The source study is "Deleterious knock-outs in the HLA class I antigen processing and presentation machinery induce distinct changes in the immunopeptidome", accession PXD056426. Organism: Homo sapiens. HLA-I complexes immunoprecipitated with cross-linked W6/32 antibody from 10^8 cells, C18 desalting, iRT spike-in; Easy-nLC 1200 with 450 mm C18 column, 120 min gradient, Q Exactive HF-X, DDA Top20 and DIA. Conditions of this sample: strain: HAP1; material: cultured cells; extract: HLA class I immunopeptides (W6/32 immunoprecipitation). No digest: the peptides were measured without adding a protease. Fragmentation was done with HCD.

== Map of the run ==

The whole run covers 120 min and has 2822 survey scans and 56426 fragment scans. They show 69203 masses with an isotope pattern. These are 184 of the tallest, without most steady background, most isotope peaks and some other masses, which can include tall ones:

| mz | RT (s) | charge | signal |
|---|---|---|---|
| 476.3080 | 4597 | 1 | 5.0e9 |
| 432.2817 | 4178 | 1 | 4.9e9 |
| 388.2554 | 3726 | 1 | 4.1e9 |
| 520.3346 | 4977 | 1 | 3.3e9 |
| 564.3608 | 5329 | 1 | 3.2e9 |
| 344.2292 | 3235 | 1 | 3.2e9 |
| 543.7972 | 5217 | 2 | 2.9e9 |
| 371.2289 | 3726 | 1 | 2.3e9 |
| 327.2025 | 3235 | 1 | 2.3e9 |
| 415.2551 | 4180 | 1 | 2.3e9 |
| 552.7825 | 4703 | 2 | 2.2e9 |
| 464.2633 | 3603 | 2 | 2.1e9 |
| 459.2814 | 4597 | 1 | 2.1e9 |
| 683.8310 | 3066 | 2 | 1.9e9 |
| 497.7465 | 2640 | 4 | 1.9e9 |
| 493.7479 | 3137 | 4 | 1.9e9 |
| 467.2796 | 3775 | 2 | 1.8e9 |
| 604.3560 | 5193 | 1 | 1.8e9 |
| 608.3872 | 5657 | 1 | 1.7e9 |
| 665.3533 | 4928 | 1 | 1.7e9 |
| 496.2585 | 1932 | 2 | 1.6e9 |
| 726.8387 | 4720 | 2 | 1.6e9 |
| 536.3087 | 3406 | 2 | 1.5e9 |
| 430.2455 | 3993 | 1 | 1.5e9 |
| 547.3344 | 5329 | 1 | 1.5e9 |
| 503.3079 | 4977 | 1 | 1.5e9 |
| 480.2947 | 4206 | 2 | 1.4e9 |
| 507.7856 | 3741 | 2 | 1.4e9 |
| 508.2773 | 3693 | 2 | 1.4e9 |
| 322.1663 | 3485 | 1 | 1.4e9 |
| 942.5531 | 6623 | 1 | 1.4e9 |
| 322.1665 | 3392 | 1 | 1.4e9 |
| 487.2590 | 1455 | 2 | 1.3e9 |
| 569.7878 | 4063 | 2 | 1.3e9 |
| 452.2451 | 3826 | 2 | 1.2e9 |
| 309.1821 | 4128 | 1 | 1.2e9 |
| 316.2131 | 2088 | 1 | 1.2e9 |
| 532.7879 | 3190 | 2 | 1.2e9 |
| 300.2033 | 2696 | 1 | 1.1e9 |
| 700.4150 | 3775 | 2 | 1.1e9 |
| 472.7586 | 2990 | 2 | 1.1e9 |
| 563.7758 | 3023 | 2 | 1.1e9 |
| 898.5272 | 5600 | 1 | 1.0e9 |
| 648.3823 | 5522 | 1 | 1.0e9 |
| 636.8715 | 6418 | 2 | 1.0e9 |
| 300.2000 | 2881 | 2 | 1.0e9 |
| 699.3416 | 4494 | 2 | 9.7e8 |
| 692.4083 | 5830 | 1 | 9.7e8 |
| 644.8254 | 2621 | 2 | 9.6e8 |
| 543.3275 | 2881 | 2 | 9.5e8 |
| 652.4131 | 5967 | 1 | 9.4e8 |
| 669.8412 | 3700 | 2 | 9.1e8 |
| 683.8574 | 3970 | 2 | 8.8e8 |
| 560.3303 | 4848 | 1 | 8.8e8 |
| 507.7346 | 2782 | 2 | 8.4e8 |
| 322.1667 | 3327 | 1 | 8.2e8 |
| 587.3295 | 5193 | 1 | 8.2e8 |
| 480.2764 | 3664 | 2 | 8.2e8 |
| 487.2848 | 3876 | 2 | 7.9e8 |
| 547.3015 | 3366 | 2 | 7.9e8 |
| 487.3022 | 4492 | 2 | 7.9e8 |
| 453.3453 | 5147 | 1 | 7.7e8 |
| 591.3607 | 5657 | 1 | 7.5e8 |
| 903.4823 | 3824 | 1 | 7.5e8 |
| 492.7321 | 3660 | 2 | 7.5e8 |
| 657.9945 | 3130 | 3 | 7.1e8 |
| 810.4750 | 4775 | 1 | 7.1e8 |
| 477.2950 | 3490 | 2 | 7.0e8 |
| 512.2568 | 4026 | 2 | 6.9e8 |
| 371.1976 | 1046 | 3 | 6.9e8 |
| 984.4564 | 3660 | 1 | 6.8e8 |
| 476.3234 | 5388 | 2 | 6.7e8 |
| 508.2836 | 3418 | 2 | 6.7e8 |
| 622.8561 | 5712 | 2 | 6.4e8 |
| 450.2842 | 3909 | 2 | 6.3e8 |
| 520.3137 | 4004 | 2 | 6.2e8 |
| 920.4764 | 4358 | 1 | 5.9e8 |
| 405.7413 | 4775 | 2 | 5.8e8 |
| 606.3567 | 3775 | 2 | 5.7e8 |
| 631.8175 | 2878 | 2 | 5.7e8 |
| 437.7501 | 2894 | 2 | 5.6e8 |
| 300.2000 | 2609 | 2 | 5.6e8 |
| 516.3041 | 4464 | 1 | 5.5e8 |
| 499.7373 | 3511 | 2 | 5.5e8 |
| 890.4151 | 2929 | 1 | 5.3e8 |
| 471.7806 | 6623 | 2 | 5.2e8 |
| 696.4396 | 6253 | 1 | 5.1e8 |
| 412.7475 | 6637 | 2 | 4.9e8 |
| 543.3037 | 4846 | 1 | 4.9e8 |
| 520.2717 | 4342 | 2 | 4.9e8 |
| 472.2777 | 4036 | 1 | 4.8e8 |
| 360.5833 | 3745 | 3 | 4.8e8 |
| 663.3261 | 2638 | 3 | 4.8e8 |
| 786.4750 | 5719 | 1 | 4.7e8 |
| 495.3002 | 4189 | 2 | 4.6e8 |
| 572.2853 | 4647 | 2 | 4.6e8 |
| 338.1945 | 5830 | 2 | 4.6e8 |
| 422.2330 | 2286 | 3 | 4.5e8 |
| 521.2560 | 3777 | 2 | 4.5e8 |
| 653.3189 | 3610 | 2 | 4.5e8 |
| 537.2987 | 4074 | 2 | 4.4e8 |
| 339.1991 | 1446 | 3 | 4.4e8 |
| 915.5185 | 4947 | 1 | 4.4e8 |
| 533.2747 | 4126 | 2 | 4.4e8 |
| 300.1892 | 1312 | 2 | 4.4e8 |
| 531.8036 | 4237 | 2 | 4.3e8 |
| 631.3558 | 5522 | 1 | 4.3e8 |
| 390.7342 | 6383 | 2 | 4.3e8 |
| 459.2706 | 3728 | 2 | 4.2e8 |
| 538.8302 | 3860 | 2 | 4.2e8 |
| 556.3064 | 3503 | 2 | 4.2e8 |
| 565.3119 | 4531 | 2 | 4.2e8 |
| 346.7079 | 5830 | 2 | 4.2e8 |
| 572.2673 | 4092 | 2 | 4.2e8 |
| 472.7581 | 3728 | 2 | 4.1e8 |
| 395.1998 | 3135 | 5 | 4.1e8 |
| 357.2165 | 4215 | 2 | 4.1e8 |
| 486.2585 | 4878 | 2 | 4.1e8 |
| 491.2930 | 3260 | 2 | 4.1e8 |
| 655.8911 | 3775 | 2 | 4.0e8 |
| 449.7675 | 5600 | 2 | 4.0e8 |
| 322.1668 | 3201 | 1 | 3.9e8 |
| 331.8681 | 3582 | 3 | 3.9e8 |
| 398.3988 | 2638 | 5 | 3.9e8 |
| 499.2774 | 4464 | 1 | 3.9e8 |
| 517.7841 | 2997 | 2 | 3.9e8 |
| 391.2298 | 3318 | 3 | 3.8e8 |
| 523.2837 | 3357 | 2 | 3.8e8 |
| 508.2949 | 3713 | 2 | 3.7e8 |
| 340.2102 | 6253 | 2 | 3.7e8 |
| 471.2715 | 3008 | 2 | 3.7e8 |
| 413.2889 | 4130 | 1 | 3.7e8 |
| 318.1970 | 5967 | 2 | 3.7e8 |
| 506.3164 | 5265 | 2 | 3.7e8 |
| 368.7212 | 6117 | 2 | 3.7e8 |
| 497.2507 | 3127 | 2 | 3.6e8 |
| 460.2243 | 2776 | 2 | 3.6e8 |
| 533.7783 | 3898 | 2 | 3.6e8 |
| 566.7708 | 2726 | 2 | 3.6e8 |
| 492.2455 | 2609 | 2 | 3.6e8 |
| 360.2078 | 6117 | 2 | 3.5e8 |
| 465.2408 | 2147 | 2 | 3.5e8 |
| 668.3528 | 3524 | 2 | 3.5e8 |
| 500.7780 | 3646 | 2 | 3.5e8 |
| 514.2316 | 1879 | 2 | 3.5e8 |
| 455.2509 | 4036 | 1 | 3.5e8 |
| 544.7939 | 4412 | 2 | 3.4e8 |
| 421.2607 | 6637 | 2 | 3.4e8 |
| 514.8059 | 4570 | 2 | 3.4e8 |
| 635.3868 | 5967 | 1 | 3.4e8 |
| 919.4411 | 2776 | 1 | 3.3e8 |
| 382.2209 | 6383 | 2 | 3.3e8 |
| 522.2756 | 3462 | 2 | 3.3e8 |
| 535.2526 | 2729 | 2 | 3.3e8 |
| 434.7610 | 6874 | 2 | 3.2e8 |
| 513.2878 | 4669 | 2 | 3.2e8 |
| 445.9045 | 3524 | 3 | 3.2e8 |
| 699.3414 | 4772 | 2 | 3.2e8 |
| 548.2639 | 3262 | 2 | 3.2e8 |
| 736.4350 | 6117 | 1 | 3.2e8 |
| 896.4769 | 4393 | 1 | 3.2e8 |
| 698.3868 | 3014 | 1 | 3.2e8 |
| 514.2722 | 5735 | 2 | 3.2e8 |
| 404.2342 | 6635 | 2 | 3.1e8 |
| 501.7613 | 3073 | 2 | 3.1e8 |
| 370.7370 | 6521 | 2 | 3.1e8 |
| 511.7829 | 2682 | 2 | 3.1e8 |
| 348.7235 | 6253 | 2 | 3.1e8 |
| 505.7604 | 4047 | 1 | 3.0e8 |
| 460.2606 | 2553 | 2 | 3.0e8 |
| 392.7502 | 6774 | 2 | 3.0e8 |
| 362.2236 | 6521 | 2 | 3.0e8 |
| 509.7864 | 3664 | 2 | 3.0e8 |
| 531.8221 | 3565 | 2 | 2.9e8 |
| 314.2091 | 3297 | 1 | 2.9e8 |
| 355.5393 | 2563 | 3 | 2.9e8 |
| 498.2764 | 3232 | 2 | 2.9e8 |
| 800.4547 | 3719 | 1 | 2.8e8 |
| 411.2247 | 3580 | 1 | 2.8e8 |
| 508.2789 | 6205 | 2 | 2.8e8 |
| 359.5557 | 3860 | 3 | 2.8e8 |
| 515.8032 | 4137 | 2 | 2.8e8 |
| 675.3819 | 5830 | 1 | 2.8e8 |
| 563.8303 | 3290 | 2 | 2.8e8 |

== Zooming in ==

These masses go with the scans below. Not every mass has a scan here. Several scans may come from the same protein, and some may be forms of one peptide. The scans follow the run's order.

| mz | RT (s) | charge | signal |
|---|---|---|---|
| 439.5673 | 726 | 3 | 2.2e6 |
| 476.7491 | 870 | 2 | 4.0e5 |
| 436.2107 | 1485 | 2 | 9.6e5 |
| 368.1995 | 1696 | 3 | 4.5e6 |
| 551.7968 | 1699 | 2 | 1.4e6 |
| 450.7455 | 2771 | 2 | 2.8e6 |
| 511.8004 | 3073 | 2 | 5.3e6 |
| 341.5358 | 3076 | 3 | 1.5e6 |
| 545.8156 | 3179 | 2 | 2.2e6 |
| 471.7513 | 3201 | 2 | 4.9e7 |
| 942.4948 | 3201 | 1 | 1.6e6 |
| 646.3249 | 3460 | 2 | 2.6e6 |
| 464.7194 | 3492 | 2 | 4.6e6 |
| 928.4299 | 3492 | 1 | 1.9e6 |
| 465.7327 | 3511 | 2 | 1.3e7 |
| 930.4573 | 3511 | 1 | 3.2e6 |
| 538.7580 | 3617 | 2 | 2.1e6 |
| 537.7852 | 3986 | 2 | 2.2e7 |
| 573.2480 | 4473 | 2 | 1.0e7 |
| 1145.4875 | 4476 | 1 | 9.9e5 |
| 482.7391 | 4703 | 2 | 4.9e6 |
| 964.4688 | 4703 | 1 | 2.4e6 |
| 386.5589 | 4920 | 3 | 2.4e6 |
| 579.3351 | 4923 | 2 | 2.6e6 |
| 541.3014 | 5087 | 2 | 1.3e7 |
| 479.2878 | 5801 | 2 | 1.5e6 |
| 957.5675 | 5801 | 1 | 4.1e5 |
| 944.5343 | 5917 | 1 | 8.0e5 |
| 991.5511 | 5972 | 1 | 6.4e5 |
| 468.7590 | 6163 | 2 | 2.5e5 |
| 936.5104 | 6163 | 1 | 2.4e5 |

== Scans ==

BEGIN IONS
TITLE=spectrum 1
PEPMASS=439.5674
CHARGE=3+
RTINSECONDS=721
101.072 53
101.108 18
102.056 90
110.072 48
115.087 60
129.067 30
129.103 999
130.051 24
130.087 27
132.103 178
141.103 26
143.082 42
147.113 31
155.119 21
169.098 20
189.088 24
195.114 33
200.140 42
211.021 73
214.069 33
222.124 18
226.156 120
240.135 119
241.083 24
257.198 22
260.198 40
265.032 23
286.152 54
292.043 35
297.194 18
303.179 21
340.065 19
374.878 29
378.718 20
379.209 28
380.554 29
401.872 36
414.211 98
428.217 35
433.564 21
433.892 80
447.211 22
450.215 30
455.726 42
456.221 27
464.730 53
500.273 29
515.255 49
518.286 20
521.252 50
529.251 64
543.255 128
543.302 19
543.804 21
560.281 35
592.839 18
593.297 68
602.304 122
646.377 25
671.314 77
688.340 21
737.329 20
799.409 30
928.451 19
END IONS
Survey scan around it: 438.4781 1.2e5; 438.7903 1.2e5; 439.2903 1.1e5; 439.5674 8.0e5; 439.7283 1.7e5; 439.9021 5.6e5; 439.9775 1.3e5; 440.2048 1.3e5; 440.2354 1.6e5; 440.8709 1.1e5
Labelled peaks: 101.07 [imm(Q)], 101.11 [imm(K)], 102.06 [imm(E)], 132.10 [y1], 260.20 [y2], 286.15 [b2], 378.72 [y6-H2O^2], 379.21 [y6-NH3^2], 414.21 [b3], 433.56 [precursor-H2O^3], 433.89 [precursor-NH3^3], 455.73 [b7-H2O^2], 456.22 [b7-NH3^2], 464.73 [b7^2], 500.27 [y4-H2O], 518.29 [y4], 529.25 [b8^2], 543.26 [b4], 593.30 [b9^2], 646.38 [y5], 671.31 [b5], 799.41 [b6], 928.45 [b7]
Putative IDs: {"REQEQKEEKL": 0.99}

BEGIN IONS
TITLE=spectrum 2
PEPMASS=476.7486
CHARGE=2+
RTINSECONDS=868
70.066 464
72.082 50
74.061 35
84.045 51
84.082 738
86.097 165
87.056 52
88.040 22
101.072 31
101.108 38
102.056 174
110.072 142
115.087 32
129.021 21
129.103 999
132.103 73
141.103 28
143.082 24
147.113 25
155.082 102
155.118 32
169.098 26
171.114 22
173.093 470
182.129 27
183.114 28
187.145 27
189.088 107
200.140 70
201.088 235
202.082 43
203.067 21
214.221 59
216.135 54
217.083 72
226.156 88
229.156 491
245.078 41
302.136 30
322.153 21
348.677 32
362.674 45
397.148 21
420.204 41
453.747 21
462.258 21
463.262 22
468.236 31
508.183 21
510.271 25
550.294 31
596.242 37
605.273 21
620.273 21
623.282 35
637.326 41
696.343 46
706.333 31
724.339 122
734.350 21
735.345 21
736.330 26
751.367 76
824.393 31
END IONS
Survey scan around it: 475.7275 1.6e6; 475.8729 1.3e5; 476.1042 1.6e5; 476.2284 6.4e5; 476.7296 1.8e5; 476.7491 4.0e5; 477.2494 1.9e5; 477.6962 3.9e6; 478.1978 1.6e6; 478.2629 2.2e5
Labelled peaks: 70.07 [imm(P)], 84.05 [imm(Q-NH3)], 84.08 [imm(K-NH3)], 86.10 [imm(L/I)], 88.04 [imm(D)], 101.07 [imm(Q)], 101.11 [a1], 110.07 [imm(H)], 132.10 [y1], 182.13 [b2-H2O], 183.11 [b2-NH3], 200.14 [b2], 229.16 [y2], 322.15 [int(SHP)], 362.67 [b7^2], 397.15 [int(DGSH)], 468.24 [precursor-NH3^2], 510.27 [y5], 696.34 [a7], 706.33 [b7-H2O], 724.34 [b7], 735.35 [y7-H2O], 736.33 [y7-NH3], 824.39 [y8]
Putative IDs: {"KAQDGSHPL": 0.99}

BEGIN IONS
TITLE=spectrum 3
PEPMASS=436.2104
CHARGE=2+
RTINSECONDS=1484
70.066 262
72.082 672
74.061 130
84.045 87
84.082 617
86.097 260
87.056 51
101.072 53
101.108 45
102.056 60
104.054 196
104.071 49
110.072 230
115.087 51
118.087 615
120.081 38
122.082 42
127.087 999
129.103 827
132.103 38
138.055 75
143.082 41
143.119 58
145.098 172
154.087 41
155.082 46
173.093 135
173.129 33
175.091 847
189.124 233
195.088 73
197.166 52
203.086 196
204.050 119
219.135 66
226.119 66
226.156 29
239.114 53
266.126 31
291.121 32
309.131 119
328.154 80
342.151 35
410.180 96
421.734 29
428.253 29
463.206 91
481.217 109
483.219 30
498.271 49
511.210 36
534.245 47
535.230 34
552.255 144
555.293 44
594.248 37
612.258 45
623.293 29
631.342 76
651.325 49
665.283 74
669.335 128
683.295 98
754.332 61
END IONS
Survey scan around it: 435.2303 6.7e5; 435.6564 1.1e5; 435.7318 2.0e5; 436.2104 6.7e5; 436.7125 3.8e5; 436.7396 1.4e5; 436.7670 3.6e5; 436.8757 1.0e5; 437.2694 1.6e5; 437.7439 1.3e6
Labelled peaks: 72.08 [imm(V)], 74.06 [imm(T)], 87.06 [imm(N)], 104.05 [imm(M)], 110.07 [imm(H)], 118.09 [y1], 175.09 [a2], 189.12 [y2], 203.09 [b2], 309.13 [int(NGH)], 342.15 [b7^2], 410.18 [int(NGHT)], 483.22 [a5], 498.27 [y5], 511.21 [b5], 555.29 [y6], 594.25 [b6-H2O], 612.26 [b6], 651.33 [y7-H2O], 665.28 [b7-H2O], 669.34 [y7], 683.30 [b7], 754.33 [b8]
Putative IDs: {"AMNGHTAAV": 0.99}

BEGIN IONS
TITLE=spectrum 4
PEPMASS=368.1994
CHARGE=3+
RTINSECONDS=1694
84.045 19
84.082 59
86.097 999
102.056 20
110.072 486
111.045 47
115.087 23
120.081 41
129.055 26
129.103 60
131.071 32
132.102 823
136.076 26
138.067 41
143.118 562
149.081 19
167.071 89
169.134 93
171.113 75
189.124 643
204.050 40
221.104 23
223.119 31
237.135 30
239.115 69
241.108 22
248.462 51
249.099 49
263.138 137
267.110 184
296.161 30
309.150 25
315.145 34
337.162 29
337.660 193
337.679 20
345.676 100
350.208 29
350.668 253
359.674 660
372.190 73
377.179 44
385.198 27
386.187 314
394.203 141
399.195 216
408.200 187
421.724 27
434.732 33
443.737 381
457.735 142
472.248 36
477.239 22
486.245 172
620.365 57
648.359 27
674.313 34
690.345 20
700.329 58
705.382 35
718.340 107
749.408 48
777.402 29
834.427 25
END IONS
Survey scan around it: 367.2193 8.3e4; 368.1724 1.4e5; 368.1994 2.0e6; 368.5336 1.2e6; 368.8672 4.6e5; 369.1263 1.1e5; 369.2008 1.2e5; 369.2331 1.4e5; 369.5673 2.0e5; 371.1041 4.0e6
Labelled peaks: 84.05 [imm(E-H2O)], 86.10 [imm(L/I)], 102.06 [imm(E)], 110.07 [imm(H)], 132.10 [y1], 171.11 [y2-H2O], 189.12 [y2], 239.12 [a2], 249.10 [b2-H2O], 267.11 [b2], 309.15 [b5^2], 350.67 [b6-H2O^2], 359.67 [b6^2], 399.20 [b7-H2O^2], 408.20 [b7^2], 457.74 [b8^2], 477.24 [b9-H2O^2], 486.25 [b9^2], 690.35 [a6], 700.33 [b6-H2O], 718.34 [b6]
Putative IDs: {"HEHRGTPVGL": 0.99}

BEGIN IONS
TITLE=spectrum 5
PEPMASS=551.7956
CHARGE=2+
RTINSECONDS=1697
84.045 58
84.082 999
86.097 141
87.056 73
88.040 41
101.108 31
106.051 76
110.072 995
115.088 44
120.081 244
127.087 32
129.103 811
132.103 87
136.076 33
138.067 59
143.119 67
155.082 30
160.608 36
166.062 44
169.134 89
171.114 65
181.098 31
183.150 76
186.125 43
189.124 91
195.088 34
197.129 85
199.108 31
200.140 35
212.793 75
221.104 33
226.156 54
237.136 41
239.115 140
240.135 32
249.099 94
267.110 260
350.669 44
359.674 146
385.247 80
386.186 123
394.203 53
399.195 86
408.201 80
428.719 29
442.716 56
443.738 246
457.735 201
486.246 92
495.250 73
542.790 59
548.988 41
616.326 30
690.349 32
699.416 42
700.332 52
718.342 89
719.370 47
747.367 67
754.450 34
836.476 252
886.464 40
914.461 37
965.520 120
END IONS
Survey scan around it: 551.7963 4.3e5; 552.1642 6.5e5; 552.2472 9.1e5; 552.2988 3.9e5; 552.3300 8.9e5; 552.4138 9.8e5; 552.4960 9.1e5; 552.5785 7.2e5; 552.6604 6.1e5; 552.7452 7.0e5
Same neutral mass as scan 4, at another charge and at about the same time. The peaks in common include that scan's b2, b6, b6^2, b7^2, b8^2, b9^2, y1 and y2.
Labelled peaks: 84.05 [imm(E-H2O)], 86.10 [imm(L/I)], 110.07 [imm(H)], 132.10 [y1], 169.13 [int(PV-CO)], 171.11 [y2-H2O], 181.10 [int(TP-H2O)], 189.12 [y2], 197.13 [int(PV)], 199.11 [int(TP)], 239.12 [a2], 249.10 [b2-H2O], 267.11 [b2], 350.67 [b6-H2O^2], 359.67 [b6^2], 385.25 [y4], 399.20 [b7-H2O^2], 408.20 [b7^2], 457.74 [b8^2], 486.25 [b9^2], 542.79 [precursor-H2O^2], 690.35 [a6], 699.42 [y7], 700.33 [b6-H2O], 718.34 [b6], 836.48 [y8], 886.46 [a8], 914.46 [b8], 965.52 [y9]
Putative IDs: {"HEHRGTPVGL": 0.99}

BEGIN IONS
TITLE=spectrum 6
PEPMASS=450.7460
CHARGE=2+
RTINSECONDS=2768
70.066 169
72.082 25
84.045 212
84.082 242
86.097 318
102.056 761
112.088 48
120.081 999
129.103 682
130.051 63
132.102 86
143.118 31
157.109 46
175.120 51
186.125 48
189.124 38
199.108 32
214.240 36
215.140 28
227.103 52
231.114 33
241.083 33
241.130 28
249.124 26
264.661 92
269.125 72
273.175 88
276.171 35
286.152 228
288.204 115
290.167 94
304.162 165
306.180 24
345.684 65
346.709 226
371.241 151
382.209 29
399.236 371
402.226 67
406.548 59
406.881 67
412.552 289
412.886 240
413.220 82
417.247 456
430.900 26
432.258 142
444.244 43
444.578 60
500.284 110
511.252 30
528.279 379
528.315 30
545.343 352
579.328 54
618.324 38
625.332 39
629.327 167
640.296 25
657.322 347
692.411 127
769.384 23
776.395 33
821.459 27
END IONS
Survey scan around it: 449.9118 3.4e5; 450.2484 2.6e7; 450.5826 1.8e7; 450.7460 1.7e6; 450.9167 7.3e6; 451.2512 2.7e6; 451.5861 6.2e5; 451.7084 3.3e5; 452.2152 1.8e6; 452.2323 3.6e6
Labelled peaks: none made
Putative IDs: unassigned

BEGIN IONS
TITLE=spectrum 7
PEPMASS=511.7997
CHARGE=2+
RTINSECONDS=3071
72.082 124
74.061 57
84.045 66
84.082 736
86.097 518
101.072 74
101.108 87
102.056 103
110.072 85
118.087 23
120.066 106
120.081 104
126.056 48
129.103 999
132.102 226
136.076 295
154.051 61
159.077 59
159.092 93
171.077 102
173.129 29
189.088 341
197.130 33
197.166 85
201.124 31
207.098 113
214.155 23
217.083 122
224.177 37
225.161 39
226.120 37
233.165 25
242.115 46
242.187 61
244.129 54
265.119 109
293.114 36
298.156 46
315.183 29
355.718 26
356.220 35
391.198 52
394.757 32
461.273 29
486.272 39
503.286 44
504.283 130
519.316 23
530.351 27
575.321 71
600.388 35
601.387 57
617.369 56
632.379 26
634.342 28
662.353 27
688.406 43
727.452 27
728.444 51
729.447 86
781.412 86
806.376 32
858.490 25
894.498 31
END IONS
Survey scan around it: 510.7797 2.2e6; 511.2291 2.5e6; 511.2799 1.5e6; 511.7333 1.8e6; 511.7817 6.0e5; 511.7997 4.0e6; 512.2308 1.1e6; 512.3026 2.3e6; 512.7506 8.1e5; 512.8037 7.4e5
Labelled peaks: 74.06 [imm(T)], 84.08 [imm(K-NH3)], 86.10 [imm(L/I)], 101.11 [a1], 102.06 [y1-H2O], 120.07 [y1], 120.08 [imm(F)], 189.09 [y2-H2O], 207.10 [y2], 224.18 [b2-H2O], 225.16 [b2-NH3], 242.19 [b2], 244.13 [b4-NH3^2], 391.20 [int(FDK)], 486.27 [b4-H2O], 503.29 [precursor-NH3^2], 504.28 [b4], 519.32 [y5], 632.38 [b5], 634.34 [y6], 727.45 [b6-H2O], 728.44 [b6-NH3], 781.41 [y7], 894.50 [y8]
Putative IDs: {"KLFDKIAST": 0.99}

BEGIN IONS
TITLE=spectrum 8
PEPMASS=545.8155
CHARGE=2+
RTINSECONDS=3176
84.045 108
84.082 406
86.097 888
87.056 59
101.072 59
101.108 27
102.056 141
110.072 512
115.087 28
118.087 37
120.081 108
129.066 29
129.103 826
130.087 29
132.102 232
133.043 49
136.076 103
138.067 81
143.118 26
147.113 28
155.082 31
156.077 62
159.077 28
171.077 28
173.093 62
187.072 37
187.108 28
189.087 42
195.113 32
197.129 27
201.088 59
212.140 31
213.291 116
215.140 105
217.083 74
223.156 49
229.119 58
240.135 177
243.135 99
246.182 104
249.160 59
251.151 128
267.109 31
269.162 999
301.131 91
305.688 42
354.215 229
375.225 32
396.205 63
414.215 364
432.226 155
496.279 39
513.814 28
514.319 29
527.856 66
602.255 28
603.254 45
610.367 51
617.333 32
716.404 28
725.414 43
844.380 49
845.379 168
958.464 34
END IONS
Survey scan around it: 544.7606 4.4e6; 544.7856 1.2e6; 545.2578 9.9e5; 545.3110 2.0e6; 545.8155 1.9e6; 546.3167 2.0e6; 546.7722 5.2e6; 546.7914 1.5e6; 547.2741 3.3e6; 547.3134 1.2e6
Labelled peaks: 84.05 [imm(E-H2O)], 84.08 [imm(K-NH3)], 86.10 [imm(L/I)], 101.11 [a1], 102.06 [imm(E)], 118.09 [y1], 212.14 [b2-CH4SO], 246.18 [y2], 375.23 [y3], 513.81 [precursor-CH4SO^2], 514.32 [precursor-CH4SO^2 13C], 617.33 [b5], 716.40 [b6]
Putative IDs: {"KM(+15.99)DLLVEKV": 0.95}

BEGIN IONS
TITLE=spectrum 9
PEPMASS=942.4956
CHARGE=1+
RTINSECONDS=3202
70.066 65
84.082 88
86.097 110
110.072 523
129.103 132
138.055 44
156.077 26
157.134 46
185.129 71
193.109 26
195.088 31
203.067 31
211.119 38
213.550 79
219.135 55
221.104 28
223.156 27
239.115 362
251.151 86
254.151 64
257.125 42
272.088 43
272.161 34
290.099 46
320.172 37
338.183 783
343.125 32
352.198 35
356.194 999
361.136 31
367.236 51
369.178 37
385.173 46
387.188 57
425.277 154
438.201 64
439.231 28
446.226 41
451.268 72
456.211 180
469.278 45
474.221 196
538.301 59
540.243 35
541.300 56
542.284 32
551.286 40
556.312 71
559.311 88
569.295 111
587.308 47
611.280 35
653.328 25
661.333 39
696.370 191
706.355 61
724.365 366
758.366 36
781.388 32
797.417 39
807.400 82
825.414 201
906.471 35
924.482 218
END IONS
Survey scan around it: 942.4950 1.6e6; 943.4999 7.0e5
Labelled peaks: 86.10 [imm(L/I)], 110.07 [imm(H)], 157.13 [a2], 185.13 [b2], 203.07 [int(SD)], 211.12 [int(HT-CO)], 219.14 [y2], 221.10 [int(HT-H2O)], 223.16 [int(IH-CO)], 239.12 [int(HT)], 251.15 [int(IH)], 272.09 [int(SDS-H2O)], 272.16 [b3], 290.10 [int(SDS)], 338.18 [y3-H2O], 352.20 [int(IHT)], 356.19 [y3], 369.18 [b4-H2O], 387.19 [b4], 439.23 [int(SIHT)], 446.23 [a5], 451.27 [y4-H2O], 456.21 [b5-H2O], 469.28 [y4], 474.22 [b5], 538.30 [y5-H2O], 556.31 [y5], 559.31 [a6], 569.30 [b6-H2O], 587.31 [b6], 653.33 [y6-H2O], 696.37 [a7], 706.36 [b7-H2O], 724.37 [b7], 758.37 [y7], 797.42 [a8], 807.40 [b8-H2O], 825.41 [b8], 924.48 [precursor-H2O]
Putative IDs: {"ALSDSIHTV": 0.99}

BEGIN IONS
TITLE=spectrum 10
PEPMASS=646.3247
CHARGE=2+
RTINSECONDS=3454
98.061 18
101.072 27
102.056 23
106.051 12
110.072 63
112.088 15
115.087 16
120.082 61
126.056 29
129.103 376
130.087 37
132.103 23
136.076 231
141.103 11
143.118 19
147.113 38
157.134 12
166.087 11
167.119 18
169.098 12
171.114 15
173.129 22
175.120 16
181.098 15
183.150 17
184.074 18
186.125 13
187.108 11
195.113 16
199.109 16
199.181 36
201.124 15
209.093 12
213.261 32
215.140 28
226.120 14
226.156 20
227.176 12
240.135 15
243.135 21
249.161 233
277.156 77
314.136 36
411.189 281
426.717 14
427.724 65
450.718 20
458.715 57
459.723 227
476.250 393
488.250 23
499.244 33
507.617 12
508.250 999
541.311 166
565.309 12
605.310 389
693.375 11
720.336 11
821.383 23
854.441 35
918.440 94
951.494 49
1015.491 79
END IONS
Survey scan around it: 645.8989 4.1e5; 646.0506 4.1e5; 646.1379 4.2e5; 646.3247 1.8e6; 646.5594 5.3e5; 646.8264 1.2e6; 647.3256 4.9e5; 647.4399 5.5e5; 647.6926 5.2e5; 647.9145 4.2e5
Labelled peaks: 112.09 [imm(R-NH3)], 136.08 [imm(Y)], 167.12 [int(PP-CO)], 171.11 [int(PT-CO)], 181.10 [int(PT-H2O)], 187.11 [y2-H2O], 195.11 [int(PP)], 199.11 [int(PT)], 249.16 [a2], 277.16 [b2], 314.14 [int(PTD)], 411.19 [int(PPTD)], 427.72 [y8-CH4SO^2], 450.72 [y8-H2O^2], 459.72 [y8^2], 499.24 [y9-H2O^2], 541.31 [y5-CH4SO], 605.31 [y5], 720.34 [y6], 821.38 [y7], 854.44 [y8-CH4SO], 918.44 [y8], 951.49 [y9-CH4SO], 1015.49 [y9]
Putative IDs: {"YLPPTDPRM(+15.99)SV": 0.80, "YLPPTDP(+15.99)RMSV": 0.15}

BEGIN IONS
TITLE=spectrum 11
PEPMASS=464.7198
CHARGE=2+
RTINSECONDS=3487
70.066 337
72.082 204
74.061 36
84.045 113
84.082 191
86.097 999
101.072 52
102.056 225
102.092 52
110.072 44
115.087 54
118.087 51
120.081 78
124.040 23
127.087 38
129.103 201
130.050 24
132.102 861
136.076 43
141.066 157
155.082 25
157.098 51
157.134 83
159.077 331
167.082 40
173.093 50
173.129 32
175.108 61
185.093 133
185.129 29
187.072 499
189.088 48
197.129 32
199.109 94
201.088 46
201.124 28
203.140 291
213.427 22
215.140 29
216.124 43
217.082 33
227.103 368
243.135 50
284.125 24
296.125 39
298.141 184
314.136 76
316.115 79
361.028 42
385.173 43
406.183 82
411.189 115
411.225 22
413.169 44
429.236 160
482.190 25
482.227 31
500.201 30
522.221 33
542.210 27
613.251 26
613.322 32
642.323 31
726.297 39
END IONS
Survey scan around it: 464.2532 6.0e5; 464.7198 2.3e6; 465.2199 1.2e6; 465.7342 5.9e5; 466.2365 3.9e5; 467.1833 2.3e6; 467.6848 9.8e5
Labelled peaks: 70.07 [imm(P)], 84.05 [imm(E-H2O)], 86.10 [imm(L/I)], 102.06 [imm(E)], 132.10 [y1], 157.10 [int(PS-CO)], 159.08 [a2], 167.08 [int(PS-H2O)], 173.09 [int(EA-CO)], 185.09 [int(PS)], 185.13 [y2-H2O], 187.07 [b2], 199.11 [int(EP-CO)], 201.09 [int(EA)], 203.14 [y2], 227.10 [int(EP)], 296.13 [int(EPS-H2O)], 298.14 [int(PEA)], 314.14 [int(EPS)], 316.12 [b3], 385.17 [a4], 411.19 [int(EPSP)], 411.23 [y4-H2O], 413.17 [b4], 429.24 [y4], 482.19 [b5-H2O], 482.23 [int(PSPEA)], 500.20 [b5], 613.32 [y6], 726.30 [b7]
Putative IDs: {"GEEPSPEAL": 0.99}

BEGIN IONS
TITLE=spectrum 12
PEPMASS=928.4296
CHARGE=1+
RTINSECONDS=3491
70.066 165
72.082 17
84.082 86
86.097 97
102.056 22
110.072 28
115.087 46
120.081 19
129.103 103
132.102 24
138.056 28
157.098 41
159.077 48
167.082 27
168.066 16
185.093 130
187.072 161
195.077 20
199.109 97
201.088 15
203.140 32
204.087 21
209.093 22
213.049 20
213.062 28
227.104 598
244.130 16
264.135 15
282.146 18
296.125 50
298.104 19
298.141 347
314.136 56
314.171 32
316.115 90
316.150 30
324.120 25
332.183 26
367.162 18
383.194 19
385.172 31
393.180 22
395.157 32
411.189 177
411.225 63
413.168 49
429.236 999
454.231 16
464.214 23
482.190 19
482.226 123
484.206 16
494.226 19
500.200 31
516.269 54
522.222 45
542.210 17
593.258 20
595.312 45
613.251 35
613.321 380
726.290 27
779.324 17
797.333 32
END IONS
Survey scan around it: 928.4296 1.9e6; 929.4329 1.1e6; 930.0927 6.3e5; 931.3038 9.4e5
Same neutral mass as scan 11, at another charge and at about the same time. Recurring here: scan 11's b3, b4, b5, b7, y1, y2, y4 and y6.
Labelled peaks: 70.07 [imm(P)], 86.10 [imm(L/I)], 102.06 [imm(E)], 132.10 [y1], 157.10 [int(PS-CO)], 159.08 [a2], 167.08 [int(PS-H2O)], 185.09 [int(PS)], 187.07 [b2], 199.11 [int(EP-CO)], 201.09 [int(EA)], 203.14 [y2], 209.09 [int(EP-H2O)], 227.10 [int(EP)], 264.14 [int(PSP-H2O)], 282.15 [int(PSP)], 296.13 [int(EPS-H2O)], 298.14 [int(PEA)], 314.14 [int(EPS)], 314.17 [y3-H2O], 316.12 [b3], 332.18 [y3], 385.17 [a4], 395.16 [b4-H2O], 411.19 [int(EPSP)], 411.23 [y4-H2O], 413.17 [b4], 429.24 [y4], 482.19 [b5-H2O], 482.23 [int(PSPEA)], 500.20 [b5], 516.27 [y5], 595.31 [y6-H2O], 613.32 [y6], 726.29 [b7], 779.32 [b8-H2O], 797.33 [b8]
Putative IDs: {"GEEPSPEAL": 0.99}

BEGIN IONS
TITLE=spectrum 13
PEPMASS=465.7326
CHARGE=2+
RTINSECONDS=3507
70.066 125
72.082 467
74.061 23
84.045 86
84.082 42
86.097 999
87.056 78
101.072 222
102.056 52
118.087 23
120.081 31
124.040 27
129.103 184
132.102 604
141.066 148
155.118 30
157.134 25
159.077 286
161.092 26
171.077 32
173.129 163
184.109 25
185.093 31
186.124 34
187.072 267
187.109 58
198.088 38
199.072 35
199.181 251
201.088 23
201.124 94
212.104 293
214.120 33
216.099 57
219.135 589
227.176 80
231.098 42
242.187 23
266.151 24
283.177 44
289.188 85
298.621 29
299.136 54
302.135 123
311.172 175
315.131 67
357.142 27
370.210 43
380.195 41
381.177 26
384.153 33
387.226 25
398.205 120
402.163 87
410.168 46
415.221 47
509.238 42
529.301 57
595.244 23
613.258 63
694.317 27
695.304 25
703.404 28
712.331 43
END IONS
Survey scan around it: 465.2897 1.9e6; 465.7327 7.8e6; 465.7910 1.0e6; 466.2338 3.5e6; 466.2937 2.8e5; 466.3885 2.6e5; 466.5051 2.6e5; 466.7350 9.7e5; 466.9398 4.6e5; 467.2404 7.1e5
Labelled peaks: 70.07 [imm(P)], 72.08 [imm(V)], 84.05 [imm(E-H2O)], 86.10 [imm(L/I)], 87.06 [imm(N)], 101.07 [imm(Q)], 102.06 [imm(E)], 132.10 [y1], 159.08 [a2], 184.11 [int(PN-CO)], 185.09 [int(SP)], 186.12 [int(NV-CO)], 187.07 [b2], 187.11 [int(VS)], 198.09 [int(QS-H2O)], 201.12 [y2-H2O], 212.10 [int(PN)], 214.12 [int(NV)], 216.10 [int(QS)], 219.14 [y2], 299.14 [int(SPN)], 311.17 [int(PNV)], 315.13 [b3], 384.15 [b4-H2O], 398.21 [int(SPNV)], 402.16 [b4], 415.22 [y4-NH3], 529.30 [y5], 595.24 [b6-H2O], 613.26 [b6], 694.32 [b7-H2O], 695.30 [b7-NH3], 712.33 [b7]
Putative IDs: {"GEQSPNVSL": 0.99}

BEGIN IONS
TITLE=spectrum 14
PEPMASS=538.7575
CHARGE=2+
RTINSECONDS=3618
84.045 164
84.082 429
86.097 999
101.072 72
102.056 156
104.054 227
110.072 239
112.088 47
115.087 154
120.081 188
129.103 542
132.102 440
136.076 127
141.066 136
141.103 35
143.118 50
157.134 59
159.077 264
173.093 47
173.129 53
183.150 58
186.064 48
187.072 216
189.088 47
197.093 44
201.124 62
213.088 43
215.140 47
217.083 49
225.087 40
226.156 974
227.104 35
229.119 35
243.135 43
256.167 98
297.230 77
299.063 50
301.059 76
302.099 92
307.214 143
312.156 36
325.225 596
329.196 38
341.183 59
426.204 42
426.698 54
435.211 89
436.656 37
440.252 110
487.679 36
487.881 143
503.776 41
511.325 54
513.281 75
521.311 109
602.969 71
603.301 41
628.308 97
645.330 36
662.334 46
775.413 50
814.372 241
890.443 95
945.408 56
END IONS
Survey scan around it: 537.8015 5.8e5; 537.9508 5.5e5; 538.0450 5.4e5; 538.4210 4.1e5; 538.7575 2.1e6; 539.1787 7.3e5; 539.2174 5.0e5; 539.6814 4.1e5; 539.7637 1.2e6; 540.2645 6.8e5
Labelled peaks: 84.05 [imm(E-H2O)], 86.10 [imm(L/I)], 101.07 [imm(Q)], 102.06 [imm(E)], 104.05 [imm(M)], 112.09 [imm(R-NH3)], 132.10 [y1], 159.08 [a2], 187.07 [b2], 302.10 [b3], 513.28 [int(DLRQ)], 662.33 [y5], 775.41 [y6], 814.37 [b7], 890.44 [y7], 945.41 [b8]
Putative IDs: {"GEDLRQDML": 0.99}

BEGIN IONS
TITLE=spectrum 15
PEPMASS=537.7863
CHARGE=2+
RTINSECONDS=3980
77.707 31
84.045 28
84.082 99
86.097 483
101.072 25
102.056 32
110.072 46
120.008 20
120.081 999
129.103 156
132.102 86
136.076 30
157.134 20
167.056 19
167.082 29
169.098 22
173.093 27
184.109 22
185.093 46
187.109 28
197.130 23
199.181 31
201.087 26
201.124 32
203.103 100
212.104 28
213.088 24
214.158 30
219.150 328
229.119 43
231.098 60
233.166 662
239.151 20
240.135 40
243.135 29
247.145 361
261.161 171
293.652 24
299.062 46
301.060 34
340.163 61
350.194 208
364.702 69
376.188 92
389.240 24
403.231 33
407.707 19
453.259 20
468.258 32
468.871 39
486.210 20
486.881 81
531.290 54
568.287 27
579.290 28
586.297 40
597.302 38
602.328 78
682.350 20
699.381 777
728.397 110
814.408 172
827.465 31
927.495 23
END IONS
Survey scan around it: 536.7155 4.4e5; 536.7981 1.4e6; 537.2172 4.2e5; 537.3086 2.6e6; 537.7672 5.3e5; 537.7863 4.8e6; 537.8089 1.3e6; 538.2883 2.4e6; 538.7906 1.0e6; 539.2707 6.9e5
Labelled peaks: 84.05 [imm(Q-NH3)], 86.10 [imm(L/I)], 101.07 [imm(Q)], 120.08 [imm(F)], 132.10 [y1], 169.10 [int(PA)], 185.09 [int(DP-CO)], 213.09 [int(DP)], 229.12 [y2-H2O], 233.17 [a2], 261.16 [b2], 350.19 [y6^2], 376.19 [b3], 403.23 [y3], 407.71 [y7^2], 453.26 [int(PAQR)], 531.29 [y4], 568.29 [int(PAQRD)], 602.33 [y5], 682.35 [y6-NH3], 699.38 [y6], 814.41 [y7], 927.50 [y8]
Putative IDs: {"FLDPAQRDL": 0.99}

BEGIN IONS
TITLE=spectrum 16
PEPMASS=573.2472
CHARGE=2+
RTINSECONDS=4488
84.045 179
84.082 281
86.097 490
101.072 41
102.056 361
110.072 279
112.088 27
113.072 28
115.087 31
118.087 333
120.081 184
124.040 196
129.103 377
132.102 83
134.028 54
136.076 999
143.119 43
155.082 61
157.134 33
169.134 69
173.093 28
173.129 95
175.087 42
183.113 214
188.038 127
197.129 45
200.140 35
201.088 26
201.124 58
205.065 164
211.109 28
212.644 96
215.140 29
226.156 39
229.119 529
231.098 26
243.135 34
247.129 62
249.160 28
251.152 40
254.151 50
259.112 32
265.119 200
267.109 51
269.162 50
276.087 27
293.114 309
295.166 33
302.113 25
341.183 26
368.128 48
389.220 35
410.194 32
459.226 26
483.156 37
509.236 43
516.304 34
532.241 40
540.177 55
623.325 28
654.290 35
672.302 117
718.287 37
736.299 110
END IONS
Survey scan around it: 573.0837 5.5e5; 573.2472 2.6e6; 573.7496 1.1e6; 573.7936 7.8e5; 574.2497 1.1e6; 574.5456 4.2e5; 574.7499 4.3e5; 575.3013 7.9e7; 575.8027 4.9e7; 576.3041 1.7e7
Labelled peaks: 84.05 [imm(E-H2O)], 102.06 [imm(E)], 118.09 [y1], 136.08 [imm(Y)], 205.07 [b2], 229.12 [y2-H2O], 247.13 [y2], 254.15 [int(GPV)], 368.13 [b3], 410.19 [y3], 483.16 [b4], 540.18 [b5], 672.30 [b7-CH4SO], 718.29 [b7-H2O], 736.30 [b7]
Putative IDs: {"GM(+15.99)YDGPVYEV": 0.99}

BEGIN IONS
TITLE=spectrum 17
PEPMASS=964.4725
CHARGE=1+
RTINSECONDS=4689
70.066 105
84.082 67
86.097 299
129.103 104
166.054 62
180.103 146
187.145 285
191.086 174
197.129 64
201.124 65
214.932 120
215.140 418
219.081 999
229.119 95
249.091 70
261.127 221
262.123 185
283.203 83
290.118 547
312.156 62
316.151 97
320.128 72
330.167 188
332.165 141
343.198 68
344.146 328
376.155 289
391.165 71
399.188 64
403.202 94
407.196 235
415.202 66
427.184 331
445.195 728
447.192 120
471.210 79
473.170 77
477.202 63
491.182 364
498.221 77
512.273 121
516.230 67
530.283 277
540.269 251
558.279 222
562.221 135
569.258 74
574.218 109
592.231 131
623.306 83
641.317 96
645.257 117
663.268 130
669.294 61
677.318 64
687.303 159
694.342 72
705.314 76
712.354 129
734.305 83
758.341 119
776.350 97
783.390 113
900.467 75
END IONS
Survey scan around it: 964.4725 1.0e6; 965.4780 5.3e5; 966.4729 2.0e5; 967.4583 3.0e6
Labelled peaks: 86.10 [imm(L/I)], 187.15 [a2], 215.14 [b2], 290.12 [int(M(+15.99)AA)], 330.17 [b3], 332.17 [int(IM(+15.99)A)], 343.20 [y4-CH4SO], 344.15 [int(LDD)], 376.16 [int(DIM(+15.99))], 403.20 [int(IM(+15.99)AA)], 407.20 [y4], 427.18 [b4-H2O], 445.20 [b4], 447.19 [int(DIM(+15.99)A)], 491.18 [int(DDIM(+15.99))], 530.28 [a5], 540.27 [b5-H2O], 558.28 [b5], 641.32 [b6-CH4SO], 677.32 [a6], 687.30 [b6-H2O], 705.31 [b6], 712.35 [b7-CH4SO], 758.34 [b7-H2O], 776.35 [b7], 783.39 [b8-CH4SO], 900.47 [precursor-CH4SO]
Putative IDs: {"TLDDIM(+15.99)AAV": 0.99}

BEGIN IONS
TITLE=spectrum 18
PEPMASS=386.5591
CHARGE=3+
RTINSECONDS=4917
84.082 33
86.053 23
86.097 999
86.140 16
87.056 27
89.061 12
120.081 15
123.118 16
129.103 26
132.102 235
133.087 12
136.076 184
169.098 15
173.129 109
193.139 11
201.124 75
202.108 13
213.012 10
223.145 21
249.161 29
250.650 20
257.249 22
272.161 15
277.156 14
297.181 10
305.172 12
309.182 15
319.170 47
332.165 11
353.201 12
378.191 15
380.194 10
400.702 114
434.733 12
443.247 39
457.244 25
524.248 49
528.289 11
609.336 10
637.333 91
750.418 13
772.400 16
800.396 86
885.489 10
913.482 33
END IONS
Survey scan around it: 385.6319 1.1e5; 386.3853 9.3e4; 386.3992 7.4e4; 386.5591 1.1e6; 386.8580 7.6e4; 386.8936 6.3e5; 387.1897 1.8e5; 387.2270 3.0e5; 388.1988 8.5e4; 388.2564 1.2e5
Labelled peaks: 84.08 [imm(K-NH3)], 86.10 [imm(L/I)], 132.10 [y1], 136.08 [imm(Y)], 249.16 [int(LY-CO)], 277.16 [int(LY)], 319.17 [b5^2], 380.19 [int(EHL)], 400.70 [b6^2], 457.24 [b7^2], 524.25 [b4], 609.34 [a5], 637.33 [b5], 772.40 [a6], 800.40 [b6], 885.49 [a7], 913.48 [b7]
Putative IDs: {"KEEHLYILI": 0.99}

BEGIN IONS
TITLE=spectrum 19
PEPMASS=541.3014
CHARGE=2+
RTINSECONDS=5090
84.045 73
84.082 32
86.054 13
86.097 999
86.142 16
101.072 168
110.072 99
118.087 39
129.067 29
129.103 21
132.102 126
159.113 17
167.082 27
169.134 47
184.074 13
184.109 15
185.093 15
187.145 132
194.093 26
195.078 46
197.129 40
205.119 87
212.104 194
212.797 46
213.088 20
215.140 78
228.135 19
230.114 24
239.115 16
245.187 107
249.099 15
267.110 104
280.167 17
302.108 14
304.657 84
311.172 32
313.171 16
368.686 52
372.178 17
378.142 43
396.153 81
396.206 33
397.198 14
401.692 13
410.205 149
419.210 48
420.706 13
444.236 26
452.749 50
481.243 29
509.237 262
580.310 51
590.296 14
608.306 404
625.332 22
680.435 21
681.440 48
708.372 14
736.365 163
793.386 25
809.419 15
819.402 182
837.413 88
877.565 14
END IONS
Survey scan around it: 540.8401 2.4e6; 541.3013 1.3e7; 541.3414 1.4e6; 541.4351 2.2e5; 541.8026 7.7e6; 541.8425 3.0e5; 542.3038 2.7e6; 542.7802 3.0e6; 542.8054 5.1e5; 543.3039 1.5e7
Labelled peaks: 84.05 [imm(E-H2O)], 86.10 [imm(L/I)], 101.07 [imm(Q)], 110.07 [imm(H)], 132.10 [y1], 187.15 [int(TL-CO)], 197.13 [int(TL-H2O)], 212.10 [int(QT-H2O)], 215.14 [int(TL)], 228.14 [int(VQ)], 230.11 [int(QT)], 239.12 [a2], 245.19 [y2], 249.10 [b2-H2O], 267.11 [b2], 304.66 [b5^2], 368.69 [b6^2], 372.18 [int(EEL)], 378.14 [b3-H2O], 396.15 [b3], 410.21 [b7-H2O^2], 419.21 [b7^2], 481.24 [a4], 509.24 [b4], 580.31 [a5], 590.30 [b5-H2O], 608.31 [b5], 708.37 [a6], 736.37 [b6], 809.42 [a7], 819.40 [b7-H2O], 837.41 [b7]
Putative IDs: {"HEELVQTLL": 0.99}

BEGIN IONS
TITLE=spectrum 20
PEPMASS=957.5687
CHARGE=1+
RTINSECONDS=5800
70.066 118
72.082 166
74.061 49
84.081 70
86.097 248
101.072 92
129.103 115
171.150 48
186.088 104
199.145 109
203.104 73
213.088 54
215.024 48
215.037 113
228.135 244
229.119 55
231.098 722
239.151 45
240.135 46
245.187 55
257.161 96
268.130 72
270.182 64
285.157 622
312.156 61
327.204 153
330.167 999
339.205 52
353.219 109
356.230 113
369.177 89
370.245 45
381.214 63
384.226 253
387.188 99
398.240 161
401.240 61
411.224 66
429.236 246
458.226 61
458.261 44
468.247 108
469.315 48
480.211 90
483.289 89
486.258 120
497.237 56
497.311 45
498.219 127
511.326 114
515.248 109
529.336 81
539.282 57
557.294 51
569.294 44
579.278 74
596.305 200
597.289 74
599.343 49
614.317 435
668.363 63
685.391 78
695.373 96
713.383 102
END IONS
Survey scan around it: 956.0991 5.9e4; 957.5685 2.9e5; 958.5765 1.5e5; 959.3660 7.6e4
Labelled peaks: 72.08 [imm(V)], 74.06 [a1], 86.10 [imm(L/I)], 101.07 [imm(Q)], 171.15 [int(VV-CO)], 186.09 [int(QG)], 199.15 [int(VV)], 203.10 [a2], 228.14 [int(VQ)], 229.12 [int(EV)], 231.10 [b2], 245.19 [y2], 270.18 [int(GVL)], 285.16 [int(VQG)], 327.20 [int(VVQ)], 330.17 [b3], 384.23 [int(VVQG)], 398.24 [int(QGVL)], 401.24 [a4], 411.22 [b4-H2O], 429.24 [b4], 529.34 [y5], 539.28 [b5-H2O], 557.29 [b5], 596.31 [b6-H2O], 597.29 [b6-NH3], 614.32 [b6], 685.39 [a7], 695.37 [b7-H2O], 713.38 [b7]
Putative IDs: {"TEVVQGVLL": 0.99}

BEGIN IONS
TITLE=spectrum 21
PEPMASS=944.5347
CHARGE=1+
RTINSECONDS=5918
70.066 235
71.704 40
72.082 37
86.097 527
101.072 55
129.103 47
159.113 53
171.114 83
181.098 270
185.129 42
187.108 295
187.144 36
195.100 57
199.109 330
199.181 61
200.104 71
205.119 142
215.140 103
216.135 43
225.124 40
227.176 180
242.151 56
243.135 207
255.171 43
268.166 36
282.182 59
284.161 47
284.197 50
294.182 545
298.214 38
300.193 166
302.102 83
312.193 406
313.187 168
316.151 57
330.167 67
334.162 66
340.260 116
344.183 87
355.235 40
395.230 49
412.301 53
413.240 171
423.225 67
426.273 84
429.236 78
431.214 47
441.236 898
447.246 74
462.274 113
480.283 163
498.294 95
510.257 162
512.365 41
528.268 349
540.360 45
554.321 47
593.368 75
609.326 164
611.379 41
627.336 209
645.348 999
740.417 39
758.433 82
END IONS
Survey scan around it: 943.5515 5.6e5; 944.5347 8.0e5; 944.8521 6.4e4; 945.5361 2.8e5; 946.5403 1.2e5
Labelled peaks: 70.07 [imm(P)], 72.08 [imm(V)], 86.10 [imm(L/I)], 159.11 [a2], 187.11 [b2], 205.12 [y2], 294.18 [int(IPT-H2O)], 300.19 [b3], 312.19 [int(IPT)], 316.15 [y3-H2O], 330.17 [int(LES)], 334.16 [y3], 344.18 [int(TLE)], 429.24 [y4-H2O], 431.21 [int(TLES)], 441.24 [int(PTLE)], 447.25 [y4], 480.28 [b5-H2O], 498.29 [b5], 528.27 [int(PTLES)], 593.37 [b6-H2O], 611.38 [b6], 627.34 [y6-H2O], 645.35 [y6], 740.42 [b7], 758.43 [y7]
Putative IDs: {"SVIPTLESV": 0.99}

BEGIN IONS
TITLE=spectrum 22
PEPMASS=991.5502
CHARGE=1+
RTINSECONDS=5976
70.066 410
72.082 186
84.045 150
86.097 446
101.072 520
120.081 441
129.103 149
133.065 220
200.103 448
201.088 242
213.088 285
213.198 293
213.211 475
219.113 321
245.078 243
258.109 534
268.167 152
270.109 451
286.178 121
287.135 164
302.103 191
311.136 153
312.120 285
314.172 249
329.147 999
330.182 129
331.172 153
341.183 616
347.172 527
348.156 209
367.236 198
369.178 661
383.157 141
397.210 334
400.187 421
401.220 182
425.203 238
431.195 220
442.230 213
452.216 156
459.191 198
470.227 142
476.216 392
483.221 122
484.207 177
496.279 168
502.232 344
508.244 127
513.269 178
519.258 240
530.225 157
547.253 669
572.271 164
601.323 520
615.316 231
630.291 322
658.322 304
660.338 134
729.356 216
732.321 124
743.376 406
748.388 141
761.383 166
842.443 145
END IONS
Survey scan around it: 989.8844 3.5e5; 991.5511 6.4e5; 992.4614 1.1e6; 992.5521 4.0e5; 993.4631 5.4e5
Labelled peaks: 72.08 [imm(V)], 84.05 [imm(E-H2O)], 86.10 [imm(L/I)], 101.07 [imm(Q)], 120.08 [imm(F)], 219.11 [b2], 268.17 [int(ALT-H2O)], 286.18 [int(ALT)], 311.14 [int(AQE-H2O)], 314.17 [int(EAL)], 329.15 [int(AQE)], 347.17 [b3], 400.19 [int(AQEA)], 442.23 [int(QEAL)], 459.19 [b4-NH3], 476.22 [b4], 519.26 [a5], 530.23 [b5-NH3], 547.25 [b5], 660.34 [b6], 743.38 [b7-H2O], 761.38 [b7], 842.44 [b8-H2O]
Putative IDs: {"FAQEALTVL": 0.90}

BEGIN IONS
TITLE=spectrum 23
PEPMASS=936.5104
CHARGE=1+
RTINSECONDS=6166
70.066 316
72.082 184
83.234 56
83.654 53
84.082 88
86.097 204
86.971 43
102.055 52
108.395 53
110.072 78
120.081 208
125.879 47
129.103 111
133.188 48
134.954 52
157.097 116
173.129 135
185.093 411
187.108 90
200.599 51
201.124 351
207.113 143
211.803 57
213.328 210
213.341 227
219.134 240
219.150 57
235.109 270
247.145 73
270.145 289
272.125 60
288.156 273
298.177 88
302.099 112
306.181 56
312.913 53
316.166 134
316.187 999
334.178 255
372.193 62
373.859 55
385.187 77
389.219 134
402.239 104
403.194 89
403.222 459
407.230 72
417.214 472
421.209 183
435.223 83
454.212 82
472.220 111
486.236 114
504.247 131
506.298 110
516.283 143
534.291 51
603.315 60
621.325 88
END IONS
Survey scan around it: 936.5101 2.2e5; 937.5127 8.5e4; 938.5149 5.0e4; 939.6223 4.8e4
Labelled peaks: 70.07 [imm(P)], 72.08 [imm(V)], 86.10 [imm(L/I)], 120.08 [imm(F)], 157.10 [int(SP-CO)], 173.13 [a2], 185.09 [int(SP)], 187.11 [int(VS)], 201.12 [b2], 207.11 [int(SF-CO)], 219.13 [y2], 219.15 [int(FV-CO)], 235.11 [int(SF)], 247.15 [int(FV)], 272.13 [int(SPS)], 288.16 [b3], 298.18 [y3-H2O], 316.17 [int(SFV-H2O)], 316.19 [y3], 334.18 [int(SFV)], 403.22 [y4], 407.23 [a4], 417.21 [b4-H2O], 421.21 [int(SFVS)], 435.22 [b4], 506.30 [a5], 516.28 [b5-H2O], 534.29 [b5], 603.32 [b6-H2O], 621.33 [b6]
Putative IDs: {"SLSFVSPSL": 0.95}

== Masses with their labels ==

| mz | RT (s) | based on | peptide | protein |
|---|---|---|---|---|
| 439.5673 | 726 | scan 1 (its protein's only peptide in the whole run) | REQEQKEEKL | AKAP17A (rests on one peptide) |
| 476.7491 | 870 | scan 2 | KAQDGSHPL | SEC31A |
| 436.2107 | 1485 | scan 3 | AMNGHTAAV | ANKRD17 |
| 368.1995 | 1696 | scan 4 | HEHRGTPVGL | IMP4 |
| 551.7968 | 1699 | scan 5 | HEHRGTPVGL | IMP4 |
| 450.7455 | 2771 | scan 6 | no label | - |
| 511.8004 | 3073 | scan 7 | KLFDKIAST | PIK3C2A |
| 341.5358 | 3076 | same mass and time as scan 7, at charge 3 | KLFDKIAST | PIK3C2A |
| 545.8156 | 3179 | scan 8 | KM(+15.99)DLLVEKV | GNA12 |
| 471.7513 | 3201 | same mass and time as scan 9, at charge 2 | ALSDSIHTV | PRDM4 |
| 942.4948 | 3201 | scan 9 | ALSDSIHTV | PRDM4 |
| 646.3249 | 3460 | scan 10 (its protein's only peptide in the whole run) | YLPPTDPRM(+15.99)SV (site uncertain) | MMP16 (rests on one peptide) |
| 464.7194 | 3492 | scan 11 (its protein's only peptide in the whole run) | GEEPSPEAL | SIK3 (rests on one peptide) |
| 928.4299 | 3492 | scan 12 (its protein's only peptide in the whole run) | GEEPSPEAL | SIK3 (rests on one peptide) |
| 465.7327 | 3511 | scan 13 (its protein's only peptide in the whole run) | GEQSPNVSL | DCAF6 (rests on one peptide) |
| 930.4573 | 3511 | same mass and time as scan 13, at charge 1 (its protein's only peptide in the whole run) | GEQSPNVSL | DCAF6 (rests on one peptide) |
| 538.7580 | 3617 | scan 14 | GEDLRQDML | PIK3C2A |
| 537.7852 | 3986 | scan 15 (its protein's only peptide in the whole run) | FLDPAQRDL | ZFP14 (rests on one peptide) |
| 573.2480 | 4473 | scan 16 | GM(+15.99)YDGPVYEV | CRMP1 |
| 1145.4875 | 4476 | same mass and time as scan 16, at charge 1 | GM(+15.99)YDGPVYEV | CRMP1 |
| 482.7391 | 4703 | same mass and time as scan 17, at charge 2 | TLDDIM(+15.99)AAV | ANKRD17 |
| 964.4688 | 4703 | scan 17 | TLDDIM(+15.99)AAV | ANKRD17 |
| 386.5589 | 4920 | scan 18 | KEEHLYILI | MAGED1 |
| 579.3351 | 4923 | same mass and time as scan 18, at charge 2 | KEEHLYILI | MAGED1 |
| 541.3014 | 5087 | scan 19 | HEELVQTLL | ANKRD17 |
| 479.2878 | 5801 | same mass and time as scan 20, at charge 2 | TEVVQGVLL | EIF3H |
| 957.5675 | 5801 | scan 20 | TEVVQGVLL | EIF3H |
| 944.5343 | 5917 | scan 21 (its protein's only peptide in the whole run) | SVIPTLESV | FAM135A (rests on one peptide) |
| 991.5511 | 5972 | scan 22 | FAQEALTVL | PPP2R1A |
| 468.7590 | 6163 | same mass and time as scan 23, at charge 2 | SLSFVSPSL | PRDM4 |
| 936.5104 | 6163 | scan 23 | SLSFVSPSL | PRDM4 |

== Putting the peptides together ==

- Scans 3, 17 and 19: 3 peptides of Ankyrin repeat domain-containing protein 17 (ANKRD17, O75179). These scans cover residues 1022-1030, 1095-1103 and 1226-1234 of its 2603 residues.
- Scans 7 and 14: 2 peptides of Phosphatidylinositol 4-phosphate 3-kinase C2 domain-containing subunit alpha (PIK3C2A, O00443). These scans cover residues 225-233 and 1140-1148 of its 1686 residues.
- Scans 9 and 23: 2 peptides of PR domain zinc finger protein 4 (PRDM4, Q9UKN5). These scans cover residues 284-292 and 349-357 of its 801 residues.